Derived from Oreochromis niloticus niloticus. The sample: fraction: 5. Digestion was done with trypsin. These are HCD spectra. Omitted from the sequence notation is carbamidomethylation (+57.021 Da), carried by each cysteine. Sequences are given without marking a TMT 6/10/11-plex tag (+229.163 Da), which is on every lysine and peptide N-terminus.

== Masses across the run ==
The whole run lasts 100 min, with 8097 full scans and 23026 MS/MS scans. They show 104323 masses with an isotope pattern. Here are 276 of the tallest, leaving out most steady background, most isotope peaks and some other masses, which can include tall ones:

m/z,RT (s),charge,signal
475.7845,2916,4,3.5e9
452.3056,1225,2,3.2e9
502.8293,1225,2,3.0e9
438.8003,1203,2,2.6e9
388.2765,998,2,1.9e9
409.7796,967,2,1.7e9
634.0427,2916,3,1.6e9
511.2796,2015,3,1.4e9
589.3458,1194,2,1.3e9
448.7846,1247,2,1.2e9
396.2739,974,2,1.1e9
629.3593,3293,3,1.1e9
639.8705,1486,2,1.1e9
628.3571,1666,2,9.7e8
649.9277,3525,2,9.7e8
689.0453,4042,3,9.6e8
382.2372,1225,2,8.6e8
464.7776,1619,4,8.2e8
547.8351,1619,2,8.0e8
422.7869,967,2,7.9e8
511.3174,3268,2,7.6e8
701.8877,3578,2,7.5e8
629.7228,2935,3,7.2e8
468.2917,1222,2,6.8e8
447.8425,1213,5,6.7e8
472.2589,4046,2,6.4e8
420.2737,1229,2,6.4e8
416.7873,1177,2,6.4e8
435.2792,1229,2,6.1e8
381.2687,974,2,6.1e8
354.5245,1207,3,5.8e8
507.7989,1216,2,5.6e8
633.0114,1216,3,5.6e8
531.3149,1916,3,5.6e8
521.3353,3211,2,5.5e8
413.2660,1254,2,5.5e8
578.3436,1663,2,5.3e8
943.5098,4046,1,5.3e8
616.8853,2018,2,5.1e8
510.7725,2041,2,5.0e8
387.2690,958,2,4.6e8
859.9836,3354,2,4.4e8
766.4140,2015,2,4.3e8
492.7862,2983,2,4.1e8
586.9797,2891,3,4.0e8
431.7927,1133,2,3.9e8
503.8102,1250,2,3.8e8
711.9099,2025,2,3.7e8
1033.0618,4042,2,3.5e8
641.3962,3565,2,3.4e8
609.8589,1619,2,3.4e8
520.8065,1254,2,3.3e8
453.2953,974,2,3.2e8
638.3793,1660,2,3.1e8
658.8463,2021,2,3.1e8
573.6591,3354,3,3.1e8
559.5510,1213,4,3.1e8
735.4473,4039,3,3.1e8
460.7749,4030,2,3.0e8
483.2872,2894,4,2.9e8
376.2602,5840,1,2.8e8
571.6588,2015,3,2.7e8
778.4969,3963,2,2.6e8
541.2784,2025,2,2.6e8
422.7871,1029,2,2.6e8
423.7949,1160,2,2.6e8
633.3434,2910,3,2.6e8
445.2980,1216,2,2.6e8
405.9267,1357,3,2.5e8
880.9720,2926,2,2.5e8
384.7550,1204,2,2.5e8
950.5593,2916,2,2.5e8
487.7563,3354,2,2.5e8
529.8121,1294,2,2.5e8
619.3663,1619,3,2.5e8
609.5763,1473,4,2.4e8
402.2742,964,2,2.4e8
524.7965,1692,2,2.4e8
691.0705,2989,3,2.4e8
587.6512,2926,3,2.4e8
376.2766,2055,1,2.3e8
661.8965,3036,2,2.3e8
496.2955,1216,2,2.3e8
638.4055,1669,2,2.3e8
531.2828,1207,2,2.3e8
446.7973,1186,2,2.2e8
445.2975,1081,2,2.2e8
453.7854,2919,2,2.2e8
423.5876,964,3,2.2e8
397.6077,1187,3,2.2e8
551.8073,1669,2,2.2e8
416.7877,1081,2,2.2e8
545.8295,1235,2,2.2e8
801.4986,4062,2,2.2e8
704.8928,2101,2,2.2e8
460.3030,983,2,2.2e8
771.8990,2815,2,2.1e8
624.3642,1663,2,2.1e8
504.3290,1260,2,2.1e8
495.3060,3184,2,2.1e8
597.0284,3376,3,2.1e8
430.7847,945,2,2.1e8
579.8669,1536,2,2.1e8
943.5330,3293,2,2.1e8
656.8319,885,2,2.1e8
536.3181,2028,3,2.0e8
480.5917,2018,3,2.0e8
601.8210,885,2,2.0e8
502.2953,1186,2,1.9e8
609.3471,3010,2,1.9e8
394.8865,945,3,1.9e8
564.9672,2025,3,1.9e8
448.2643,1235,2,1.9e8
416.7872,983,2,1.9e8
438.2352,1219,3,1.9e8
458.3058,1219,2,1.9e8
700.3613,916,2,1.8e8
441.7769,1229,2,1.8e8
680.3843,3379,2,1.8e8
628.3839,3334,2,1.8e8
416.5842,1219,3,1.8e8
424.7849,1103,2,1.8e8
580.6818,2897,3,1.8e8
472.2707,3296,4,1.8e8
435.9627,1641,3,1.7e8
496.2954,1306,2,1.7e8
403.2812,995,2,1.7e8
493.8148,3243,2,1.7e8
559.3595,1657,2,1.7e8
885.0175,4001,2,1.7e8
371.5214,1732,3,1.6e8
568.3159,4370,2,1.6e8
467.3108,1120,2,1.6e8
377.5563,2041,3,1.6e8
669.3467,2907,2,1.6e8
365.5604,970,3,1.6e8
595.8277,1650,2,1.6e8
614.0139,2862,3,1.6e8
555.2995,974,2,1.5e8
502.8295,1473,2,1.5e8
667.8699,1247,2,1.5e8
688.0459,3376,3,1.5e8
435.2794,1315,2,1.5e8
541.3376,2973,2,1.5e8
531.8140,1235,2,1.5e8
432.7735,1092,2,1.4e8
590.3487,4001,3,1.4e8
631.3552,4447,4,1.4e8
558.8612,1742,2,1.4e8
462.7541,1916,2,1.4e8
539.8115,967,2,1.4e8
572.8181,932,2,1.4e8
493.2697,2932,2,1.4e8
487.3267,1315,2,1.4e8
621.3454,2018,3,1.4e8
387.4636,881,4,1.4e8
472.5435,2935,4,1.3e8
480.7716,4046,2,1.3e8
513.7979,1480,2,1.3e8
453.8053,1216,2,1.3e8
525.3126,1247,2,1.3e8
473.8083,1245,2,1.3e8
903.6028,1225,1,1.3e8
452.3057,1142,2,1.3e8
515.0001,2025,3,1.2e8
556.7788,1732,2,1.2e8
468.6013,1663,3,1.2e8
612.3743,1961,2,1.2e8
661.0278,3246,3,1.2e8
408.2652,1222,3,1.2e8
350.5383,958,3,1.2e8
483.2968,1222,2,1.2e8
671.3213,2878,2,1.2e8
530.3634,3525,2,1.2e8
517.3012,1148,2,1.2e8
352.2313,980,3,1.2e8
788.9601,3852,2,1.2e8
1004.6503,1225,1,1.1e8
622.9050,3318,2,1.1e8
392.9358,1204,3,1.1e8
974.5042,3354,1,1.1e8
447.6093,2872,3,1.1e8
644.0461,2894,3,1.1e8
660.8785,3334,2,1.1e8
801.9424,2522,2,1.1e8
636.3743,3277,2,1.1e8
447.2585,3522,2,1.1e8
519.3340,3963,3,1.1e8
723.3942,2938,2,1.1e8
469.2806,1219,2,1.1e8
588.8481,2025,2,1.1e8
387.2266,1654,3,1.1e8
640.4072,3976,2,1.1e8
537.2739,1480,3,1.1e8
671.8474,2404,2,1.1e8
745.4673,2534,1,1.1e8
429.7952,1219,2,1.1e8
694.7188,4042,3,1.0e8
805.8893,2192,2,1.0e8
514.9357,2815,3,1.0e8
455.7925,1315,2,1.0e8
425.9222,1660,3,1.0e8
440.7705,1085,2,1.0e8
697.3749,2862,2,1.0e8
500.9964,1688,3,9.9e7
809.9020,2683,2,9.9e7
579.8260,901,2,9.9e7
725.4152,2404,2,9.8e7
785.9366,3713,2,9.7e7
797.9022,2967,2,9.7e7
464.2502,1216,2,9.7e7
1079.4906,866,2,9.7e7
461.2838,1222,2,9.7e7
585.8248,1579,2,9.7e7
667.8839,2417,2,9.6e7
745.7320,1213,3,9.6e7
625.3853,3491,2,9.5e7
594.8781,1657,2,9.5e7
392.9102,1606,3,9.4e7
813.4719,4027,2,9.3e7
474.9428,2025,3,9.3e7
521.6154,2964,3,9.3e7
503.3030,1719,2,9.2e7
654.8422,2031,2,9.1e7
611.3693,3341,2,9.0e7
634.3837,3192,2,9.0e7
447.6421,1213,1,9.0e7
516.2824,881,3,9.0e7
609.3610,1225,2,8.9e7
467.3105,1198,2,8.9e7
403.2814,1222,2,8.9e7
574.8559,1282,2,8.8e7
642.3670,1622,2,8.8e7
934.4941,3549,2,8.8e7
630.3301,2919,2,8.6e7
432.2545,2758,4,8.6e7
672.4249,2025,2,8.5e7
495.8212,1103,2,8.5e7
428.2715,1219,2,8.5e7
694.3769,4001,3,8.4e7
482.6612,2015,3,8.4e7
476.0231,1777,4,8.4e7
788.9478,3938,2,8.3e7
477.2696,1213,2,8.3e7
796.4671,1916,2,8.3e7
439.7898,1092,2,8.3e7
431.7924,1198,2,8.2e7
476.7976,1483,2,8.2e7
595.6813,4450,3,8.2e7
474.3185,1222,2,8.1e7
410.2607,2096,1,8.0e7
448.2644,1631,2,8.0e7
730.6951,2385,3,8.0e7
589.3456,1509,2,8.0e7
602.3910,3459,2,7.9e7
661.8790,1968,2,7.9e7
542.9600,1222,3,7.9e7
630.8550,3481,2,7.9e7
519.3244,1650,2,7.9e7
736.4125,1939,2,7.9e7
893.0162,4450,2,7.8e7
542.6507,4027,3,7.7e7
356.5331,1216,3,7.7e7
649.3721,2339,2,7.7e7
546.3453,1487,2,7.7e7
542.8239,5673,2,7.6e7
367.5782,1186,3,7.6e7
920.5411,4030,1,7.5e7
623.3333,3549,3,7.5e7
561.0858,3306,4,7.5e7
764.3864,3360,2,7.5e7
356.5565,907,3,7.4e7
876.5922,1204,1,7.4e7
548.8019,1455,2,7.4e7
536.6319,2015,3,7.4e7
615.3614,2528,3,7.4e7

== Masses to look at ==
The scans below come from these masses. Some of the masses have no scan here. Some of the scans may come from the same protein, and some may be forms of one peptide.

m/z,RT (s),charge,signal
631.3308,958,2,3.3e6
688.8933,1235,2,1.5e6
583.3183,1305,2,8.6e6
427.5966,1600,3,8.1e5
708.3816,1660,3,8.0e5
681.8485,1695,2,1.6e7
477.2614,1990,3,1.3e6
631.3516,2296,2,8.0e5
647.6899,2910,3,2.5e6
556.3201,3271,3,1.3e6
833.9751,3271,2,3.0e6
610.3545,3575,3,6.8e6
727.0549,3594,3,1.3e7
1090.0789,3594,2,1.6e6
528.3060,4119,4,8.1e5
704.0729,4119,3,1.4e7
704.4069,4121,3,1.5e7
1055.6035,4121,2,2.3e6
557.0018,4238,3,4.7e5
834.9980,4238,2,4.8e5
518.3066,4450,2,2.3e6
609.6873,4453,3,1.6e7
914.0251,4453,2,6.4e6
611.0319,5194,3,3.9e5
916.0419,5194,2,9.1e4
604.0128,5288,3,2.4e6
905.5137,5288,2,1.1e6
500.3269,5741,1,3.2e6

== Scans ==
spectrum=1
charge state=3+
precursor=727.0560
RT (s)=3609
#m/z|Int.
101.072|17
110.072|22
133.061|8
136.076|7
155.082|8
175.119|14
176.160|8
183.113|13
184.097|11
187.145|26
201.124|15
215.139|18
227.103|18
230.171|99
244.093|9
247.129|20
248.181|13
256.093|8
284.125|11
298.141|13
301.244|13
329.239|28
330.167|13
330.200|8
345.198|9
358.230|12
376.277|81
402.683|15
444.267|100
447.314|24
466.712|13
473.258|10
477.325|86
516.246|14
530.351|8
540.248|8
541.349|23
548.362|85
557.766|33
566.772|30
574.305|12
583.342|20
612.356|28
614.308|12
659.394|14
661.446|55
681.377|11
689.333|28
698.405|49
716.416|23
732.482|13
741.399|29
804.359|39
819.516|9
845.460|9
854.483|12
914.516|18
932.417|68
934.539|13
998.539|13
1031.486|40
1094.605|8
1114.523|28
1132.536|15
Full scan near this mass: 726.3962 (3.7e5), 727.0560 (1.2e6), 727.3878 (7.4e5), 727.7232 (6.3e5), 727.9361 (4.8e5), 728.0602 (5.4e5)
Marked peaks:
376.277: y1 +K
477.325: y2 +T
548.362: y3 +A
661.446: y4 +L
732.482: y5 +A
819.516: y6 +S
934.539: y7 +D
345.198: b1 +D
473.258: b2 +Q
574.305: b3 +T
689.333: b4 +D
804.359: b5 +D
932.417: b6 +Q
1031.486: b7 +V
1132.536: b8 +T
530.351: y3-18
358.230: y5-17^2+
1114.523: b8-18
330.167: internal-TID
101.072: immonium Q
230.171: tag ion
Interpretation: DQTDDQVTIDSALATK
Match confidence: confident, 99%

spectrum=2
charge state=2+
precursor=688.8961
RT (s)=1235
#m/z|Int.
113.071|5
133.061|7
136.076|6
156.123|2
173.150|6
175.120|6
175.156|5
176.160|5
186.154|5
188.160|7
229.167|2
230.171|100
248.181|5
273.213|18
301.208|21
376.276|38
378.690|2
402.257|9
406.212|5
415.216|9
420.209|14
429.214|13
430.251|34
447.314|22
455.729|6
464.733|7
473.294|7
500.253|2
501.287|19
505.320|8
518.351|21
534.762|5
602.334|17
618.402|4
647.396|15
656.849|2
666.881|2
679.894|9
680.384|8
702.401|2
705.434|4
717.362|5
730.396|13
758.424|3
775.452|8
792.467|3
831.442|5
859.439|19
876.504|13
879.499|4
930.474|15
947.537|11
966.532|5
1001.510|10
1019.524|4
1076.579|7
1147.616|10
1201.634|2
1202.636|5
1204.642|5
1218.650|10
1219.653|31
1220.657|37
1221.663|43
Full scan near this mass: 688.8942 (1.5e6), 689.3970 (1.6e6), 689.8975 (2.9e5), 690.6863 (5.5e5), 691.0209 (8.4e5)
Marked peaks:
376.276: y1 +K
447.314: y2 +A
518.351: y3 +A
647.396: y4 +E
775.452: y5 +Q
876.504: y6 +T
947.537: y7 +A
1076.579: y8 +E
301.208: b1 +A
430.251: b2 +E
501.287: b3 +A
602.334: b4 +T
730.396: b5 +Q
859.439: b6 +E
930.474: b7 +A
1001.510: b8 +A
758.424: y5-17
273.213: a1
402.257: a2
473.294: a3
702.401: a5
831.442: a6
679.894: p-18^2+
680.384: p-17^2+
230.171: tag ion
Interpretation: AEATQEAAK
Match confidence: confident, 99%

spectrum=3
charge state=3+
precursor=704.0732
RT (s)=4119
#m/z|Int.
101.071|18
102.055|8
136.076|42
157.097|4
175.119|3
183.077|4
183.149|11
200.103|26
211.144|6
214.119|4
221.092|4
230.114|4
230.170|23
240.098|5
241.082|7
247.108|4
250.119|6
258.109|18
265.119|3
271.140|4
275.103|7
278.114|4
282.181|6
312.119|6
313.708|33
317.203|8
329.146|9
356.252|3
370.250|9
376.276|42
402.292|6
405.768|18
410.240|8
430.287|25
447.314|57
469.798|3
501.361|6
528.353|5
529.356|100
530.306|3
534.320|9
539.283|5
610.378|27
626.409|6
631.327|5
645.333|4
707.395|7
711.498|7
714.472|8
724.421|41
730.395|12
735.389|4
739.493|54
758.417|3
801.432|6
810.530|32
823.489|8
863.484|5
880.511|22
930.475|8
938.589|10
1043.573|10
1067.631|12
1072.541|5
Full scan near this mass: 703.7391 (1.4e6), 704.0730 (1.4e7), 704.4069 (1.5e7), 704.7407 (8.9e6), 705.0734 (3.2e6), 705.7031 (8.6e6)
Marked peaks:
376.276: y1 +K
447.314: y2 +A
610.378: y3 +Y
724.421: y4 +N
823.489: y5 +V
880.511: y6 +G
1043.573: y7 +Y
317.203: b1 +S
430.287: b2 +I
529.356: b3 +V
626.409: b4 +P
739.493: b5 +I
810.530: b6 +A
938.589: b7 +Q
1067.631: b8 +E
707.395: y4-17
863.484: y6-17
402.292: a2
501.361: a3
711.498: a5
157.097: internal-GV
183.149: internal-PI-28
200.103: internal-AQ
211.144: internal-PI
214.119: internal-VN
221.092: internal-YG
230.114: internal-QE-28
240.098: internal-QE-18
250.119: internal-NY-28
258.109: internal-QE
271.140: internal-GVN
278.114: internal-NY
282.181: internal-PIA
329.146: internal-AQE
410.240: internal-PIAQ
539.283: internal-PIAQE
101.071: immonium Q
102.055: immonium E
136.076: immonium Y
230.170: tag ion
Interpretation: SIVPIAQEYGVNYAK
Match confidence: confident, 99%

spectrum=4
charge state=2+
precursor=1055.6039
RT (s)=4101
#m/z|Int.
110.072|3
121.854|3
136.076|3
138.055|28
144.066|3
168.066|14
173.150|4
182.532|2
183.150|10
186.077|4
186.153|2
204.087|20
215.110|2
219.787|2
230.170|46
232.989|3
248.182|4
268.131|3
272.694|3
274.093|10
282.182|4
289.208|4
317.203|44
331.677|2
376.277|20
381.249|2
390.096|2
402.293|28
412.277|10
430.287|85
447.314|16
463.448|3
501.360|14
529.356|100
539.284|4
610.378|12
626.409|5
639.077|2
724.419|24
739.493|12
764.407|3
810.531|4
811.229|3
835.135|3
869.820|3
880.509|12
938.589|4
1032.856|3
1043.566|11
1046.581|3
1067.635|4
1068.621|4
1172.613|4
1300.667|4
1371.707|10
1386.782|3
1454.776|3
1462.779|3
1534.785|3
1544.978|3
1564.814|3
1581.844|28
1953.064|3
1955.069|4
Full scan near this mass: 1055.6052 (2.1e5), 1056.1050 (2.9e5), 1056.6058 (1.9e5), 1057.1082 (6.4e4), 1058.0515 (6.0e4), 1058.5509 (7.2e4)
Same neutral mass as scan 3, in a different charge state and at about the same time. Shared peaks include that scan's b7, b8, y1, y2, y3, y4, y6 and y7.
Marked peaks:
376.277: y1 +K
447.314: y2 +A
610.378: y3 +Y
724.419: y4 +N
880.509: y6 +GV
1043.566: y7 +Y
1172.613: y8 +E
1300.667: y9 +Q
1371.707: y10 +A
1581.844: y12 +PI
317.203: b1 +S
430.287: b2 +I
529.356: b3 +V
626.409: b4 +P
739.493: b5 +I
810.531: b6 +A
938.589: b7 +Q
1067.635: b8 +E
1386.782: b11 +YGV
1564.814: y12-17
412.277: b2-18
289.208: a1
402.293: a2
501.360: a3
282.182: internal-PIA
381.249: internal-VPIA
539.284: internal-PIAQE
136.076: immonium Y
230.170: tag ion
Interpretation: SIVPIAQEYGVNYAK
Match confidence: confident, 99%

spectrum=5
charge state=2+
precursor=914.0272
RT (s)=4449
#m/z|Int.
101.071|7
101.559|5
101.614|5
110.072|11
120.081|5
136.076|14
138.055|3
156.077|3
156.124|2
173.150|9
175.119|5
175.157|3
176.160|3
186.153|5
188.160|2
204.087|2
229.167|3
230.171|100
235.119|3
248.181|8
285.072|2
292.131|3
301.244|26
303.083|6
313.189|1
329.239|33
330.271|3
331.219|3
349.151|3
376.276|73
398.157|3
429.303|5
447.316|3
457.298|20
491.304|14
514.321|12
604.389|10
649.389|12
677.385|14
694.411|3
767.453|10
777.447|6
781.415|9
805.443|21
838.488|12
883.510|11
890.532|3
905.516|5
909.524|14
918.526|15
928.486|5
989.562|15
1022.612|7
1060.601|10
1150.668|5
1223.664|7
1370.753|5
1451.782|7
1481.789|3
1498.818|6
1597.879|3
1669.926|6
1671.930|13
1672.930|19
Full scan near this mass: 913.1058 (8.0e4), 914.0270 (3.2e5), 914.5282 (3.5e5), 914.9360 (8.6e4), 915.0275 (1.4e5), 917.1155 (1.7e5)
Marked peaks:
376.276: y1 +K
491.304: y2 +D
604.389: y3 +L
767.453: y4 +Y
838.488: y5 +A
909.524: y6 +A
1022.612: y7 +L
1150.668: y8 +Q
1370.753: y10 +GY
1498.818: y11 +Q
329.239: b1 +V
457.298: b2 +Q
514.321: b3 +G
677.385: b4 +Y
805.443: b5 +Q
918.526: b6 +L
989.562: b7 +A
1060.601: b8 +A
1223.664: b9 +Y
1451.782: b11 +LD
1481.789: y11-17
301.244: a1
429.303: a2
649.389: a4
777.447: a5
890.532: a6
905.516: p-17^2+
292.131: internal-YQ
313.189: internal-QLA
349.151: internal-QGY
101.071: immonium Q
136.076: immonium Y
230.171: tag ion
Interpretation: VQGYQLAAYLDK
Match confidence: confident, 99%

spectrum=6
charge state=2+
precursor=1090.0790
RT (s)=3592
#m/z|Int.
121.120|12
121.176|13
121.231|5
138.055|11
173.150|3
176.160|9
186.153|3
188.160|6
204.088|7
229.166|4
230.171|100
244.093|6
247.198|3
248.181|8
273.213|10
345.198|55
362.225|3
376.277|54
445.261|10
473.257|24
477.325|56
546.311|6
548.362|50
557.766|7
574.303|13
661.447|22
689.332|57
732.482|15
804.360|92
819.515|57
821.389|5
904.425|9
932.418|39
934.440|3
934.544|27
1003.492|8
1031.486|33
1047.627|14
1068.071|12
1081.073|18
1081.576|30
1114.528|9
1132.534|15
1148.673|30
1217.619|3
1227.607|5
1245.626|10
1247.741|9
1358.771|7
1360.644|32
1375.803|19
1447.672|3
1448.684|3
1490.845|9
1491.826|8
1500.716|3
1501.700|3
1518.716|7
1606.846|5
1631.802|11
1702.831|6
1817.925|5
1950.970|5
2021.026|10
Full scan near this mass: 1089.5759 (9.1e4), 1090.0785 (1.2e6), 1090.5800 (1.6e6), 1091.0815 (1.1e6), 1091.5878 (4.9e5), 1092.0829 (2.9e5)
Same neutral mass as scan 1, at another charge and at about the same time. The peaks in common include scan 1's b8, y1, y2, y3, y4, y5, y6 and y7.
Marked peaks:
376.277: y1 +K
477.325: y2 +T
548.362: y3 +A
661.447: y4 +L
732.482: y5 +A
819.515: y6 +S
934.544: y7 +D
1047.627: y8 +I
1148.673: y9 +T
1247.741: y10 +V
1375.803: y11 +Q
345.198: b1 +D
473.257: b2 +Q
574.303: b3 +T
689.332: b4 +D
804.360: b5 +D
932.418: b6 +Q
1031.486: b7 +V
1132.534: b8 +T
1245.626: b9 +I
1360.644: b10 +D
1447.672: b11 +S
1518.716: b12 +A
1631.802: b13 +L
1702.831: b14 +A
1358.771: y11-17
1817.925: y15-17
1114.528: b8-18
1227.607: b9-18
1500.716: b12-18
1501.700: b12-17
445.261: a2
546.311: a3
904.425: a6
1003.492: a7
1217.619: a9
1081.073: p-18^2+
1081.576: p-17^2+
244.093: internal-DQ
230.171: tag ion
1448.684: b11 iso1
Interpretation: DQTDDQVTIDSALATK
Match confidence: confident, 99%

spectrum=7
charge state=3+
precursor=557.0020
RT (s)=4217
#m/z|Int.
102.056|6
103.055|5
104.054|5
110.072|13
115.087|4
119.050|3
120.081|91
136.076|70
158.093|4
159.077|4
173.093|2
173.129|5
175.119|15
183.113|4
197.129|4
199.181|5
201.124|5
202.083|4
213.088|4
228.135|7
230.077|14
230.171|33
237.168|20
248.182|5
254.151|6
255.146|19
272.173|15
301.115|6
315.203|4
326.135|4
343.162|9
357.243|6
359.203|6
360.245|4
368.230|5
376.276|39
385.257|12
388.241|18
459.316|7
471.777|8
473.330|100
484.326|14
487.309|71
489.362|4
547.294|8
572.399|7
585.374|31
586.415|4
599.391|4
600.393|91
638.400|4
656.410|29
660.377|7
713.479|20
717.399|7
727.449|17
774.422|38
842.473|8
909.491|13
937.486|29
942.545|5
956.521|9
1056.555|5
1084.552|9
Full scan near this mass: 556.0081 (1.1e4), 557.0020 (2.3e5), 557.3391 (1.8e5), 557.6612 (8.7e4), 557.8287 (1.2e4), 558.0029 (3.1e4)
Marked peaks:
175.119: y1 +R
272.173: y2 +P
385.257: y3 +L
484.326: y4 +V
585.374: y5 +T
656.410: y6 +A
727.449: y7 +A
842.473: y8 +D
956.521: y9 +N
388.241: b2 +SA
487.309: b3 +V
600.393: b4 +L
713.479: b5 +I
942.545: b7 +ND
158.093: y1-17
255.146: y2-17
368.230: y3-17
638.400: y6-18
360.245: a2
459.316: a3
572.399: a4
301.115: internal-NDA
343.162: internal-IND
230.171: tag ion
Interpretation: SAVLINDAATVLPR
Match confidence: confident, 99%

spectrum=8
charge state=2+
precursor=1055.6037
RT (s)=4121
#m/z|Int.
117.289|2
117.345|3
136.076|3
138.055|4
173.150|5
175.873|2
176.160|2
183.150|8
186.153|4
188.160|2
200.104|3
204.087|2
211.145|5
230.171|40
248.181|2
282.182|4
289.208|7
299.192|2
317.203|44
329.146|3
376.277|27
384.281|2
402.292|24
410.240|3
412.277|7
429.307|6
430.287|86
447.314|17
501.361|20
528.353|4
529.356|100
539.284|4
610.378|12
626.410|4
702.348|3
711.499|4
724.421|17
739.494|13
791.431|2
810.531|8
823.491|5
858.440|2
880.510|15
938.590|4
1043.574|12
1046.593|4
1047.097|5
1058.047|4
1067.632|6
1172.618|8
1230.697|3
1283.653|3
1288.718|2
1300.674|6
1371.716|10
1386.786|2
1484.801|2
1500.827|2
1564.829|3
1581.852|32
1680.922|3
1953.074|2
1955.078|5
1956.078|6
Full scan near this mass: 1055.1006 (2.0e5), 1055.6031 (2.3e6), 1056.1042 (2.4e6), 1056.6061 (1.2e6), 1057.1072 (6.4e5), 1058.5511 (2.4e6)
The same precursor as scan 4 and at about the same time. Shared peaks include scan 4's y3, y4, y6, y7, y8, y9, y10 and y12.
Marked peaks:
376.277: y1 +K
447.314: y2 +A
610.378: y3 +Y
724.421: y4 +N
823.491: y5 +V
880.510: y6 +G
1043.574: y7 +Y
1172.618: y8 +E
1300.674: y9 +Q
1371.716: y10 +A
1484.801: y11 +I
1581.852: y12 +P
791.431: y12^2+
1680.922: y13 +V
317.203: b1 +S
430.287: b2 +I
529.356: b3 +V
626.410: b4 +P
739.494: b5 +I
810.531: b6 +A
938.590: b7 +Q
1067.632: b8 +E
1230.697: b9 +Y
1386.786: b11 +GV
1500.827: b12 +N
429.307: y2-18
1283.653: y9-17
1564.829: y12-17
412.277: b2-18
289.208: a1
402.292: a2
501.361: a3
711.499: a5
1046.593: p-18^2+
1047.097: p-17^2+
183.150: internal-PI-28
200.104: internal-AQ
211.145: internal-PI
282.182: internal-PIA
329.146: internal-AQE
410.240: internal-PIAQ
539.284: internal-PIAQE
702.348: internal-PIAQEY
136.076: immonium Y
230.171: tag ion
Interpretation: SIVPIAQEYGVNYAK
Match confidence: confident, 99%

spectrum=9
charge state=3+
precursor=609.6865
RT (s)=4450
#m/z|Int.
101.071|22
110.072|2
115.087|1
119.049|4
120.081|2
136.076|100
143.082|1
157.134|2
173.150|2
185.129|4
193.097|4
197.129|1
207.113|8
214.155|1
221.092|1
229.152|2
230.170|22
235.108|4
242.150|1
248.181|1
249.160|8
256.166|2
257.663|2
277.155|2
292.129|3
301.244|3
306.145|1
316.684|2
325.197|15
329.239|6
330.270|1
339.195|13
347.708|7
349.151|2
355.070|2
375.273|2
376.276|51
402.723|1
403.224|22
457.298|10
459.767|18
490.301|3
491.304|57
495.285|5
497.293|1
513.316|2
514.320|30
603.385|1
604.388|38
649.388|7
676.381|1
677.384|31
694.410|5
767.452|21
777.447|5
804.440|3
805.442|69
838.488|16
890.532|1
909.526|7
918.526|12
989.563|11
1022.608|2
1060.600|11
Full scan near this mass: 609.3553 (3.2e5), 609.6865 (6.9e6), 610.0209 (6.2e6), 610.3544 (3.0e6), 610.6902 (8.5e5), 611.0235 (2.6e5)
Same neutral mass as scan 5, at another charge and at about the same time. Recurring here: scan 5's b8, y1, y2, y3, y4, y5, y6 and y7.
Marked peaks:
376.276: y1 +K
491.304: y2 +D
604.388: y3 +L
767.452: y4 +Y
838.488: y5 +A
909.526: y6 +A
1022.608: y7 +L
329.239: b1 +V
457.298: b2 +Q
514.320: b3 +G
677.384: b4 +Y
805.442: b5 +Q
918.526: b6 +L
989.563: b7 +A
1060.600: b8 +A
497.293: b3-17
301.244: a1
649.388: a4
777.447: a5
890.532: a6
115.087: internal-AA-28
143.082: internal-AA
157.134: internal-LA-28
185.129: internal-LA
193.097: internal-GY-28
207.113: internal-AY-28
214.155: internal-QL-28
221.092: internal-GY
235.108: internal-AY
242.150: internal-QL
249.160: internal-YL-28
256.166: internal-LAA
277.155: internal-YL
292.129: internal-YQ
306.145: internal-AAY
349.151: internal-QGY
101.071: immonium Q
136.076: immonium Y
230.170: tag ion
Interpretation: VQGYQLAAYLDK
Match confidence: confident, 99%

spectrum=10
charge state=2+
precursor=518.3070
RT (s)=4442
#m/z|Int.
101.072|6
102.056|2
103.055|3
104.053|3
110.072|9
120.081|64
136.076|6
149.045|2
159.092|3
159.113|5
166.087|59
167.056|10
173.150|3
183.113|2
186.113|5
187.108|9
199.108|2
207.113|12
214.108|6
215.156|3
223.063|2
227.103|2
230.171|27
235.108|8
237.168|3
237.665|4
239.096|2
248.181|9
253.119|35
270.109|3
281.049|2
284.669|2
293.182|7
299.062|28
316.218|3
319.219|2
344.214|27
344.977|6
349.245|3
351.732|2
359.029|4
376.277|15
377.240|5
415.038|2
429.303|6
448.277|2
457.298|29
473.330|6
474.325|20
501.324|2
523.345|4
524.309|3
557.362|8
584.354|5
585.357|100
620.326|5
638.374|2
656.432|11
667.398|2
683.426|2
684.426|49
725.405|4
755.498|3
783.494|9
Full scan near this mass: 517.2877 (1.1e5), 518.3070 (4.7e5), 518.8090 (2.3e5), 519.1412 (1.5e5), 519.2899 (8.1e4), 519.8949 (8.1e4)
Marked peaks:
166.087: y1 +F
253.119: y2 +S
344.214: b1 +N
457.298: b2 +L
585.357: b3 +Q
684.426: b4 +V
783.494: b5 +V
235.108: y2-18
667.398: b4-17
316.218: a1
429.303: a2
557.362: a3
656.432: a4
755.498: a5
159.113: internal-VS-28
187.108: internal-VS
101.072: immonium Q
120.081: immonium F
230.171: tag ion
Interpretation: NLQVVSF
Match confidence: confident, 98%

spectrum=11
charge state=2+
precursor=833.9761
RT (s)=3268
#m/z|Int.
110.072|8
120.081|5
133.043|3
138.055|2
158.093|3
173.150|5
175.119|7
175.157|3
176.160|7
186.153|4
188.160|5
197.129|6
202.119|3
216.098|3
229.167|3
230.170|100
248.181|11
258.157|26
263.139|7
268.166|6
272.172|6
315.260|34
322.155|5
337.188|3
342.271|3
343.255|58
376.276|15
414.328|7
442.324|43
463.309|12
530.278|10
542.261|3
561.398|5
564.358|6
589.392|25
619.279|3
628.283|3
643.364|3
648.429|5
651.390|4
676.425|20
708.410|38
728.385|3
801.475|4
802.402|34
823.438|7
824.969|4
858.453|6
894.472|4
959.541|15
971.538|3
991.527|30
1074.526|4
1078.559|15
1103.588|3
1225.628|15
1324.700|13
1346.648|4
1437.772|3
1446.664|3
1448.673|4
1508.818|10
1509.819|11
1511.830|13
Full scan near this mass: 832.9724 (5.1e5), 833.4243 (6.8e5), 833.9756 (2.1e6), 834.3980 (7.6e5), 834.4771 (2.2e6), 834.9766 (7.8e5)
Marked peaks:
376.276: y1 +K
463.309: y2 +S
564.358: y3 +T
651.390: y4 +S
708.410: y5 +G
823.438: y6 +D
894.472: y7 +A
991.527: y8 +P
1078.559: y9 +S
1225.628: y10 +F
1324.700: y11 +V
343.255: b1 +I
442.324: b2 +V
589.392: b3 +F
676.425: b4 +S
959.541: b7 +PAD
1103.588: b9 +GS
315.260: a1
414.328: a2
561.398: a3
648.429: a4
824.969: p-18^2+
120.081: immonium F
230.170: tag ion
Interpretation: IVFSPADGSTSK
Match confidence: confident, 99%
Probable second peptide in the scan: GQDLSQIMEDM[+15.9949]R (2+), giving y1 175.119, y2 322.155, b3 530.278, b4 643.364, b6 858.453, b7 971.538, b10 1346.648

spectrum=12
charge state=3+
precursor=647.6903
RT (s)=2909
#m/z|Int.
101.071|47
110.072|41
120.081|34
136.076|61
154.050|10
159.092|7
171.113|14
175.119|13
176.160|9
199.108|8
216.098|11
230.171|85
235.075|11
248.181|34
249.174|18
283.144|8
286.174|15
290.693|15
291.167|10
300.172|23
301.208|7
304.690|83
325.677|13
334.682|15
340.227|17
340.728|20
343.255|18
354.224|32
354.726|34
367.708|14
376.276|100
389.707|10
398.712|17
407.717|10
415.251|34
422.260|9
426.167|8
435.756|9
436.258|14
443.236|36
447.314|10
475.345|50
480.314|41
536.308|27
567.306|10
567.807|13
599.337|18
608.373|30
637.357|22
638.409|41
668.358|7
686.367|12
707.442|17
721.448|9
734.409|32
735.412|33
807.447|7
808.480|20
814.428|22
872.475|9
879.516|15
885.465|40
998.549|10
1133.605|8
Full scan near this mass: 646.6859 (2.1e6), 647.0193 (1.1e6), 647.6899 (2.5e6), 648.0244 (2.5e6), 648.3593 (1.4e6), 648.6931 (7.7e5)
Marked peaks:
376.276: y1 +K
475.345: y2 +V
638.409: y3 +Y
872.475: y5 +SM[+15.9949]
301.208: b1 +A
415.251: b2 +N
599.337: b4 +PS
686.367: b5 +S
814.428: b6 +Q
885.465: b7 +A
998.549: b8 +L
721.448: y4-64
808.480: y5-64
879.516: y6-64
668.358: b5-18
101.071: immonium Q
136.076: immonium Y
230.171: tag ion
Interpretation: ANPSSQALASM[+15.9949]YVK
Match confidence: confident, 99%

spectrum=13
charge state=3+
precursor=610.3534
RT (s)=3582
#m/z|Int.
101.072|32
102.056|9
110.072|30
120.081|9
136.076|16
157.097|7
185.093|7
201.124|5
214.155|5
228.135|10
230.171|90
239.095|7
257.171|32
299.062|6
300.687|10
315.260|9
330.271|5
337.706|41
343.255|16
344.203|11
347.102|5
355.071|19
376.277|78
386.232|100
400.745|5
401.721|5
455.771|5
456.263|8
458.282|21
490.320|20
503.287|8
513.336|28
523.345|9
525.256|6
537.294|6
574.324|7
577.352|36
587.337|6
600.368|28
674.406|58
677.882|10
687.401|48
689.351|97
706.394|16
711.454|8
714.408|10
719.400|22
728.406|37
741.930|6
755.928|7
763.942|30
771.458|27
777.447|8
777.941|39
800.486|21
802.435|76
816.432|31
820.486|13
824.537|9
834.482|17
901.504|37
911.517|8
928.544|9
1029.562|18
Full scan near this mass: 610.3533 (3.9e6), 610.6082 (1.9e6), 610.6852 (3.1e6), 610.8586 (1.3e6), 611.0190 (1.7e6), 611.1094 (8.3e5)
Marked peaks:
376.277: y1 +K
513.336: y2 +H
257.171: y2^2+
600.368: y3 +S
300.687: y3^2+
687.401: y4 +S
344.203: y4^2+
800.486: y5 +L
400.745: y5^2+
928.544: y6 +Q
343.255: b1 +I
503.287: b2 +C
574.324: b3 +A
689.351: b4 +D
802.435: b5 +I
901.504: b6 +V
1029.562: b7 +Q
911.517: y6-17
455.771: y6-18^2+
456.263: y6-17^2+
315.260: a1
201.124: internal-LS
228.135: internal-VQ
347.102: internal-CAD
101.072: immonium Q
110.072: immonium H
230.171: tag ion
Interpretation: ICADIVQLSSHK
Match confidence: confident, 99%

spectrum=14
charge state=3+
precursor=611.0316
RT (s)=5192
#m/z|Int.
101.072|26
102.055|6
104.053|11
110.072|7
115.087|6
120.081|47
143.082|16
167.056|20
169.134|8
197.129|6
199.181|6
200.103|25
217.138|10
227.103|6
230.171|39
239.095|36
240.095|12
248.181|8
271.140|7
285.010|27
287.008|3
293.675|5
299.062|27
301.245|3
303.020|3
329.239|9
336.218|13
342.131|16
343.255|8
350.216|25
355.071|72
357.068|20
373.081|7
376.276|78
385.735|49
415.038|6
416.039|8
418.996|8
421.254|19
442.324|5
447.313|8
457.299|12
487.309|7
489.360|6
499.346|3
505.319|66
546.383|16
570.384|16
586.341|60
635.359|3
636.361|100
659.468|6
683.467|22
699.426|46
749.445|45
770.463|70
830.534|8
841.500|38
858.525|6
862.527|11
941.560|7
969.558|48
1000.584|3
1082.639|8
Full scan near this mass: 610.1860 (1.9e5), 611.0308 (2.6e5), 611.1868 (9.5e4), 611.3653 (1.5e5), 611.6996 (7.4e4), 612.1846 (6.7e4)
Marked peaks:
376.276: y1 +K
505.319: y2 +E
636.361: y3 +M
749.445: y4 +L
862.527: y5 +L
329.239: b1 +V
457.299: b2 +Q
586.341: b3 +E
699.426: b4 +I
770.463: b5 +A
841.500: b6 +A
969.558: b7 +Q
1082.639: b8 +L
487.309: y2-18
301.245: a1
941.560: a7
115.087: internal-AA-28
143.082: internal-AA
200.103: internal-AQ
271.140: internal-AAQ
101.072: immonium Q
102.055: immonium E
104.053: immonium M
230.171: tag ion
Interpretation: VQEIAAQLLMEK
Match confidence: confident, 99%

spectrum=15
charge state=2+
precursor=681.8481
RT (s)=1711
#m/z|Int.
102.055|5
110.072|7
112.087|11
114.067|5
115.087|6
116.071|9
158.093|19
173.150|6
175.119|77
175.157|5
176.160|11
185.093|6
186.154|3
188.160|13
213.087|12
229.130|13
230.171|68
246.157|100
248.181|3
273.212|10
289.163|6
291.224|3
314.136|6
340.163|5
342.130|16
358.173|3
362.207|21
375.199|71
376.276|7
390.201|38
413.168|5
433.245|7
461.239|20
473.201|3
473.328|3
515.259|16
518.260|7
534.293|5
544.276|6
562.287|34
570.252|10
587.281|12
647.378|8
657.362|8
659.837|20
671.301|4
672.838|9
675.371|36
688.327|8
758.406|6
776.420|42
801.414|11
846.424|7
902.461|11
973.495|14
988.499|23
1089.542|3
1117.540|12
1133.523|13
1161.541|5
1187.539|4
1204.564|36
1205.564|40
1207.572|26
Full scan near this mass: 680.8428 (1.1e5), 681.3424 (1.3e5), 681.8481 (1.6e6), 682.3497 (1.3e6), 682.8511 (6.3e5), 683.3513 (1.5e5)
Marked peaks:
175.119: y1 +R
246.157: y2 +A
375.199: y3 +E
587.281: y5 +PD
688.327: y6 +T
801.414: y7 +I
902.461: y8 +T
973.495: y9 +A
390.201: b1 +C
461.239: b2 +A
562.287: b3 +T
675.371: b4 +I
776.420: b5 +T
988.499: b7 +PD
1117.540: b8 +E
158.093: y1-17
229.130: y2-17
358.173: y3-17
473.201: y4-17
570.252: y5-17
671.301: y6-17
544.276: b3-18
657.362: b4-18
758.406: b5-18
362.207: a1
433.245: a2
534.293: a3
647.378: a4
1089.542: a8
672.838: p-18^2+
185.093: internal-PD-28
213.087: internal-PD
314.136: internal-TPD
342.130: internal-PDE
413.168: internal-PDEA
102.055: immonium E
112.087: immonium R-17
230.171: tag ion
Interpretation: CATITPDEAR
Match confidence: confident, 99%

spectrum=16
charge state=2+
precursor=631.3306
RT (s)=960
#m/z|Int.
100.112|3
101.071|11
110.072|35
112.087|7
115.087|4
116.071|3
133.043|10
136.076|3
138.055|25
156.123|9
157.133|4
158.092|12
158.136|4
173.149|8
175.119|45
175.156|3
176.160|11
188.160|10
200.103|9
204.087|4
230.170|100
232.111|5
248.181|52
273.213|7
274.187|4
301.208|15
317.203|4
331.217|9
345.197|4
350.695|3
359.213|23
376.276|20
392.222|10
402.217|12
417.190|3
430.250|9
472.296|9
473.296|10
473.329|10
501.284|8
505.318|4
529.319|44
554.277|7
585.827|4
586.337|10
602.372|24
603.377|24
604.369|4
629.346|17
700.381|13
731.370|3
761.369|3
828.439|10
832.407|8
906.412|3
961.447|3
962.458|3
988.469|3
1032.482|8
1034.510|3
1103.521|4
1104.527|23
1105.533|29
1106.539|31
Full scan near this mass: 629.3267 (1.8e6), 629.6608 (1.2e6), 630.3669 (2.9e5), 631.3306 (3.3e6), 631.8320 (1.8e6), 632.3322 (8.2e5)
Marked peaks:
175.119: y1 +R
274.187: y2 +V
761.369: y6
832.407: y7 +A
961.447: y8 +E
301.208: b1 +A
430.250: b2 +E
501.284: b3 +A
629.346: b4 +Q
700.381: b5 +A
828.439: b6 +Q
988.469: b7 +C
158.092: y1-17
417.190: y3-17
273.213: a1
473.296: a3
101.071: immonium Q
112.087: immonium R-17
133.043: immonium C(cam)
230.170: tag ion
962.458: y8 iso1
Interpretation: AEAQAQCVR
Match confidence: confident, 99%

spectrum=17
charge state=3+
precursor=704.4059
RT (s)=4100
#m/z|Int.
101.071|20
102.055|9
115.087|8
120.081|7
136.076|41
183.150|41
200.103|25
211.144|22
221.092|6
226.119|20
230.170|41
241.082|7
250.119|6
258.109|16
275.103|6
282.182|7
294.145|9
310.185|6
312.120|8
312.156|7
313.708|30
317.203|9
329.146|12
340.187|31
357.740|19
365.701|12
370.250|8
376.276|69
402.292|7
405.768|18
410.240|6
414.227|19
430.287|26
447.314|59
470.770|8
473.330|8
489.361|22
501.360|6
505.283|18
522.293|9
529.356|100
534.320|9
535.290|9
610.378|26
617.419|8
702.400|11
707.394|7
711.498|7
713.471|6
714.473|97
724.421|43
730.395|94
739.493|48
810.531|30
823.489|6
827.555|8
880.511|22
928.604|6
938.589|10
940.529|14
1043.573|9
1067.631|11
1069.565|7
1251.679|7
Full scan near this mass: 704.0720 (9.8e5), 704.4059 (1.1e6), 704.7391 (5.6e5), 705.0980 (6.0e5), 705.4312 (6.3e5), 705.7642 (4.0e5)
Marked peaks:
376.276: y1 +K
447.314: y2 +A
610.378: y3 +Y
724.421: y4 +N
823.489: y5 +V
880.511: y6 +G
1043.573: y7 +Y
522.293: y7^2+
317.203: b1 +S
430.287: b2 +I
529.356: b3 +V
739.493: b5 +PI
810.531: b6 +A
938.589: b7 +Q
1067.631: b8 +E
707.394: y4-17
402.292: a2
501.360: a3
711.498: a5
183.150: internal-PI-28
200.103: internal-AQ
211.144: internal-PI
221.092: internal-YG
258.109: internal-QE
282.182: internal-PIA
329.146: internal-AQE
410.240: internal-PIAQ
101.071: immonium Q
102.055: immonium E
136.076: immonium Y
230.170: tag ion
Interpretation: SIVPIAQEYGVNYAK isolated at M+1
Match confidence: confident, 99%

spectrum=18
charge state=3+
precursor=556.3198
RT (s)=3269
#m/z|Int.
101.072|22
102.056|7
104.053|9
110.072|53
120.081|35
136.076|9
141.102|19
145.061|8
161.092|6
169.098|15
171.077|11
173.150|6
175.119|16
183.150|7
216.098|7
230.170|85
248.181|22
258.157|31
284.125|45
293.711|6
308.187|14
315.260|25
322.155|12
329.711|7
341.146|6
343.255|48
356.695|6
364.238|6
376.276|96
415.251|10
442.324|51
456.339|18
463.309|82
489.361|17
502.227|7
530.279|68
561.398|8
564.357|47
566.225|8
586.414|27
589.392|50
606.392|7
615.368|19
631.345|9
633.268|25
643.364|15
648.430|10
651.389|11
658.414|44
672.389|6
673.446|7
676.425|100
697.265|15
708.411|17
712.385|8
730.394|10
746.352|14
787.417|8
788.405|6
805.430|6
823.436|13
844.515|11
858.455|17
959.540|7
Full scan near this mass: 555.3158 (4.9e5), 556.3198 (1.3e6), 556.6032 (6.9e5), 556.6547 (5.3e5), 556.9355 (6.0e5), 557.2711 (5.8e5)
Same neutral mass as scan 11, in a different charge state and at about the same time. Shared peaks include that scan's b4, b7, y1, y2, y3, y4, y5 and y6.
Marked peaks:
376.276: y1 +K
463.309: y2 +S
564.357: y3 +T
651.389: y4 +S
708.411: y5 +G
823.436: y6 +D
343.255: b1 +I
442.324: b2 +V
589.392: b3 +F
676.425: b4 +S
844.515: b6 +PA
959.540: b7 +D
805.430: y6-18
658.414: b4-18
315.260: a1
561.398: a3
648.430: a4
141.102: internal-PA-28
145.061: internal-GS
169.098: internal-PA
284.125: internal-PAD
341.146: internal-PADG
120.081: immonium F
230.170: tag ion
Interpretation: IVFSPADGSTSK
Match confidence: confident, 99%
Probable second peptide in the scan: GQDLSQIMEDM[+15.9949]R (3+), giving y1 175.119, y2 322.155, b2 415.251, b3 530.279, y4 566.225, b4 643.364, y5 697.265, b5 730.394, b6 858.455

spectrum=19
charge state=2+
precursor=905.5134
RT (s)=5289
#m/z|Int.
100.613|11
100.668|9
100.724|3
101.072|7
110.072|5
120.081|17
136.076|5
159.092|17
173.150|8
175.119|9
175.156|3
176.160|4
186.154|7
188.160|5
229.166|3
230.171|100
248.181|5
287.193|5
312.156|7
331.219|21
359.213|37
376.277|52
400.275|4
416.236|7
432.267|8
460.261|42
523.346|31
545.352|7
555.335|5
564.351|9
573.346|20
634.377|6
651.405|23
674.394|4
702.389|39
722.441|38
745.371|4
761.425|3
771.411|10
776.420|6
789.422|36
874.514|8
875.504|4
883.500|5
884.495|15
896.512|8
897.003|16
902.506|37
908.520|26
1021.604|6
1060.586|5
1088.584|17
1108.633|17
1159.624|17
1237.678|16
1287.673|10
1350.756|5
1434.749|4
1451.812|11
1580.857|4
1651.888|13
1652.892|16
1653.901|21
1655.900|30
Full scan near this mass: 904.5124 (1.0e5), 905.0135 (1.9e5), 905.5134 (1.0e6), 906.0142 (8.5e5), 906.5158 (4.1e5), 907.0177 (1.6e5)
Marked peaks:
376.277: y1 +K
523.346: y2 +F
651.405: y3 +Q
722.441: y4 +A
908.520: y5 +W
1021.604: y6 +L
1108.633: y7 +S
1237.678: y8 +E
1350.756: y9 +I
1451.812: y10 +T
359.213: b1 +E
460.261: b2 +T
573.346: b3 +I
702.389: b4 +E
789.422: b5 +S
902.506: b6 +L
1088.584: b7 +W
1159.624: b8 +A
1287.673: b9 +Q
1434.749: b10 +F
634.377: y3-17
555.335: b3-18
771.411: b5-18
884.495: b6-18
331.219: a1
432.267: a2
545.352: a3
674.394: a4
761.425: a5
874.514: a6
1060.586: a7
896.512: p-18^2+
897.003: p-17^2+
101.072: immonium Q
120.081: immonium F
159.092: immonium W
230.171: tag ion
Interpretation: ETIESLWAQFK
Match confidence: confident, 99%

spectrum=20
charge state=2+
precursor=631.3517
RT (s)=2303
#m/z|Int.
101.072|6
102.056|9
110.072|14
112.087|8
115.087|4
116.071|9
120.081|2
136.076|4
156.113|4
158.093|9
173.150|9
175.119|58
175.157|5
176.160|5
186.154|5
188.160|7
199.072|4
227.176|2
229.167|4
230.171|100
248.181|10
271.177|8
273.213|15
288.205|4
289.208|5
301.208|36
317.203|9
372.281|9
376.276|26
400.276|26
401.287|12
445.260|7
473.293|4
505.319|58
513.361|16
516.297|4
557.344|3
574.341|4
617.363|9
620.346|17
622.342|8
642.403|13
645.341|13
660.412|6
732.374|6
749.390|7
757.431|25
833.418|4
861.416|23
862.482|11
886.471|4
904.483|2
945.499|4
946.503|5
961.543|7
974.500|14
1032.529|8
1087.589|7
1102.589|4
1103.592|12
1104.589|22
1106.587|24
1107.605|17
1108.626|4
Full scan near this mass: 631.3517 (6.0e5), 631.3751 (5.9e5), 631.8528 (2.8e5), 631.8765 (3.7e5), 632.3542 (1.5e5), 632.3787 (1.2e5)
Marked peaks:
175.119: y1 +R
288.205: y2 +L
401.287: y3 +L
617.363: y5 +SE
945.499: y8 +QAE
317.203: b1 +S
445.260: b2 +Q
516.297: b3 +A
645.341: b4 +E
732.374: b5 +S
861.416: b6 +E
974.500: b7 +L
1087.589: b8 +L
158.093: y1-17
271.177: y2-17
289.208: a1
833.418: a6
946.503: a7
622.342: p-18^2+
101.072: immonium Q
102.056: immonium E
112.087: immonium R-17
230.171: tag ion
Interpretation: SQAESELLR
Match confidence: confident, 99%

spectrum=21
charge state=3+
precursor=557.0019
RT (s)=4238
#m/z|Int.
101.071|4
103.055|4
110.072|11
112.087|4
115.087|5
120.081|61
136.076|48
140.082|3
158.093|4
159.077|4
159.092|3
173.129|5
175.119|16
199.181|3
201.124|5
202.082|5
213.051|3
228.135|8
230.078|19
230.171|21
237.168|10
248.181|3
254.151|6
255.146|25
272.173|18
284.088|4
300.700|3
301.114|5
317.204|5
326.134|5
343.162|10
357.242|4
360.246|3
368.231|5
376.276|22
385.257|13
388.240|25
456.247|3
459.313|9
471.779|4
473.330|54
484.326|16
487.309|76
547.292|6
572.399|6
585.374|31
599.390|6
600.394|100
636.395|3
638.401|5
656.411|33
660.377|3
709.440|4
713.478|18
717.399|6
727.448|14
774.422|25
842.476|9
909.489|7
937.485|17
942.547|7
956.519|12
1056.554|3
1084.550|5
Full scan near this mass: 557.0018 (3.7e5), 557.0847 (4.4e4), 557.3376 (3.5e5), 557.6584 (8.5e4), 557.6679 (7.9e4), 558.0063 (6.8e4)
Same precursor as scan 7 and at about the same time. The peaks in common include scan 7's y2, y3, y4, y5, y6, y7, y8 and y9.
Marked peaks:
175.119: y1 +R
272.173: y2 +P
385.257: y3 +L
484.326: y4 +V
585.374: y5 +T
656.411: y6 +A
727.448: y7 +A
842.476: y8 +D
956.519: y9 +N
317.204: b1 +S
388.240: b2 +A
487.309: b3 +V
600.394: b4 +L
713.478: b5 +I
942.547: b7 +ND
158.093: y1-17
255.146: y2-17
368.231: y3-17
638.401: y6-18
709.440: y7-18
360.246: a2
459.313: a3
572.399: a4
173.129: internal-TV-28
201.124: internal-TV
202.082: internal-ND-28
228.135: internal-IN
230.078: internal-ND
301.114: internal-NDA
343.162: internal-IND
456.247: internal-LIND
112.087: immonium R-17
230.171: tag ion
Interpretation: SAVLINDAATVLPR
Match confidence: confident, 99%

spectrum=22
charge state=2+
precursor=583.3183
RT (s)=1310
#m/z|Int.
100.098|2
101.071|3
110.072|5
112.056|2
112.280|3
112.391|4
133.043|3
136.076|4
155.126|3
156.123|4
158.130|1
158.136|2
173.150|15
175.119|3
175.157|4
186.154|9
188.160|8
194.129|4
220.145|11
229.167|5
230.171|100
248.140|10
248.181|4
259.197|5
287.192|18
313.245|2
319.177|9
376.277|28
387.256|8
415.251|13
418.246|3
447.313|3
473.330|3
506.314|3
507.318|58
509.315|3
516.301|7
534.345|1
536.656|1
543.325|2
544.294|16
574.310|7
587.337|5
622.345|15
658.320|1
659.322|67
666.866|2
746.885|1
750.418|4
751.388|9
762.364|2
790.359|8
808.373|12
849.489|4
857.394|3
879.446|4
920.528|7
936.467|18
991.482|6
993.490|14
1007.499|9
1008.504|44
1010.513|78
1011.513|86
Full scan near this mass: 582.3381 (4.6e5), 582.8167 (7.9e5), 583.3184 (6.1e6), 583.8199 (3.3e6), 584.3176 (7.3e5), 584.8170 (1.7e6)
Marked peaks: no ion series assigned
Interpretation: unassigned

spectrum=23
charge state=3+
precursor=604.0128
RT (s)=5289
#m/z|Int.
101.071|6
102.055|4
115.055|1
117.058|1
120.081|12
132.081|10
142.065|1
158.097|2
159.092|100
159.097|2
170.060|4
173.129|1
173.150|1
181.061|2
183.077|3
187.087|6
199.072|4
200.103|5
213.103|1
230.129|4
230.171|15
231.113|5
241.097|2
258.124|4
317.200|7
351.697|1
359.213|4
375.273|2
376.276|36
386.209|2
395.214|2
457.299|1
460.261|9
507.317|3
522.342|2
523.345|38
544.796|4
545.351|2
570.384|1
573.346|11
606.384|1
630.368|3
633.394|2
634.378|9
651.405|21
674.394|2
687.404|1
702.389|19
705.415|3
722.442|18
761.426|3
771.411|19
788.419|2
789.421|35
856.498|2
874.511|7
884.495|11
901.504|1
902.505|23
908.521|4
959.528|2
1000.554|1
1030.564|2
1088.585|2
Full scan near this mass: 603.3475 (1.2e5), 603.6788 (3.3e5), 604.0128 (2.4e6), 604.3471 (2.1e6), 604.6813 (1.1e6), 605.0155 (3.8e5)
The same neutral mass as scan 19, in a different charge state and at about the same time. Shared peaks include scan 19's b5, b6, b7, y1, y2, y3, y4 and y5.
Marked peaks:
376.276: y1 +K
523.345: y2 +F
651.405: y3 +Q
722.442: y4 +A
908.521: y5 +W
359.213: b1 +E
460.261: b2 +T
573.346: b3 +I
702.389: b4 +E
789.421: b5 +S
902.505: b6 +L
1088.585: b7 +W
633.394: y3-18
634.378: y3-17
705.415: y4-17
771.411: b5-18
884.495: b6-18
545.351: a3
674.394: a4
761.426: a5
874.511: a6
200.103: internal-AQ
230.129: internal-WA-28
258.124: internal-WA
101.071: immonium Q
102.055: immonium E
120.081: immonium F
159.092: immonium W
230.171: tag ion
Interpretation: ETIESLWAQFK
Match confidence: confident, 99%

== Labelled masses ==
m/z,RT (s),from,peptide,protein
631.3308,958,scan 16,AEAQAQCVR,TAX1BP1
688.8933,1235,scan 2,AEATQEAAK,TAX1BP1
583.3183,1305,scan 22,no label,-
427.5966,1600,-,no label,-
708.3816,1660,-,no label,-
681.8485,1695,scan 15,CATITPDEAR,IDH2
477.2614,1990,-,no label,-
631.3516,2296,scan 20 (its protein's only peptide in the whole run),SQAESELLR,mrps31 (rests on one peptide)
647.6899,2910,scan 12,ANPSSQALASM[+15.9949]YVK,Uncharacterized protein (I3JKA2)
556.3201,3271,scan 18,IVFSPADGSTSK,IDH2
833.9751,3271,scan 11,IVFSPADGSTSK,IDH2
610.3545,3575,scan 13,ICADIVQLSSHK,Uncharacterized protein (I3JKA2)
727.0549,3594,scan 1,DQTDDQVTIDSALATK,IDH2
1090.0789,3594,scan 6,DQTDDQVTIDSALATK,IDH2
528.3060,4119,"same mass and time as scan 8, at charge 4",SIVPIAQEYGVNYAK,Uncharacterized protein (I3JKA2)
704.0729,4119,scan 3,SIVPIAQEYGVNYAK,Uncharacterized protein (I3JKA2)
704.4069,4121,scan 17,SIVPIAQEYGVNYAK isolated at M+1,Uncharacterized protein (I3JKA2)
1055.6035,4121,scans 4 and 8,SIVPIAQEYGVNYAK,Uncharacterized protein (I3JKA2)
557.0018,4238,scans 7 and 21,SAVLINDAATVLPR,Uncharacterized protein (I3JKA2)
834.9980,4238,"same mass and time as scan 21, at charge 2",SAVLINDAATVLPR,Uncharacterized protein (I3JKA2)
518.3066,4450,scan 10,NLQVVSF,Uncharacterized protein (I3JKA2)
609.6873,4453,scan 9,VQGYQLAAYLDK,Uncharacterized protein (I3JKA2)
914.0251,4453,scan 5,VQGYQLAAYLDK,Uncharacterized protein (I3JKA2)
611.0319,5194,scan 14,VQEIAAQLLMEK,Uncharacterized protein (I3JKA2)
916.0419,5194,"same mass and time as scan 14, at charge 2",VQEIAAQLLMEK,Uncharacterized protein (I3JKA2)
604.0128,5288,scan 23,ETIESLWAQFK,Uncharacterized protein (I3JKA2)
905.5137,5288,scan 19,ETIESLWAQFK,Uncharacterized protein (I3JKA2)
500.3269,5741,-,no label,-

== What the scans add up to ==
- Scans 1, 6, 11, 15 and 18: 3 peptides of Isocitrate dehydrogenase [NADP] (IDH2, A0A669CM66). These scans cover residues 95-110, 118-127 and 199-210 of its 456 residues.
- Scans 2 and 16: 2 peptides of Tax1 (human T-cell leukemia virus type I) binding protein 1b (TAX1BP1, I3J4A9). These scans cover residues 412-420 and 430-438 of its 796 residues.
- Scans 3, 4, 5, 7, 8, 9, 10, 12, 13, 14, 17, 19, 21 and 23: 8 peptides of Uncharacterized protein (LOC100534459, I3JKA2). These scans cover residues 339-349, 515-526, 562-568, 629-642, 702-715, 1330-1341, 1361-1372 and 1426-1440 of its 1781 residues.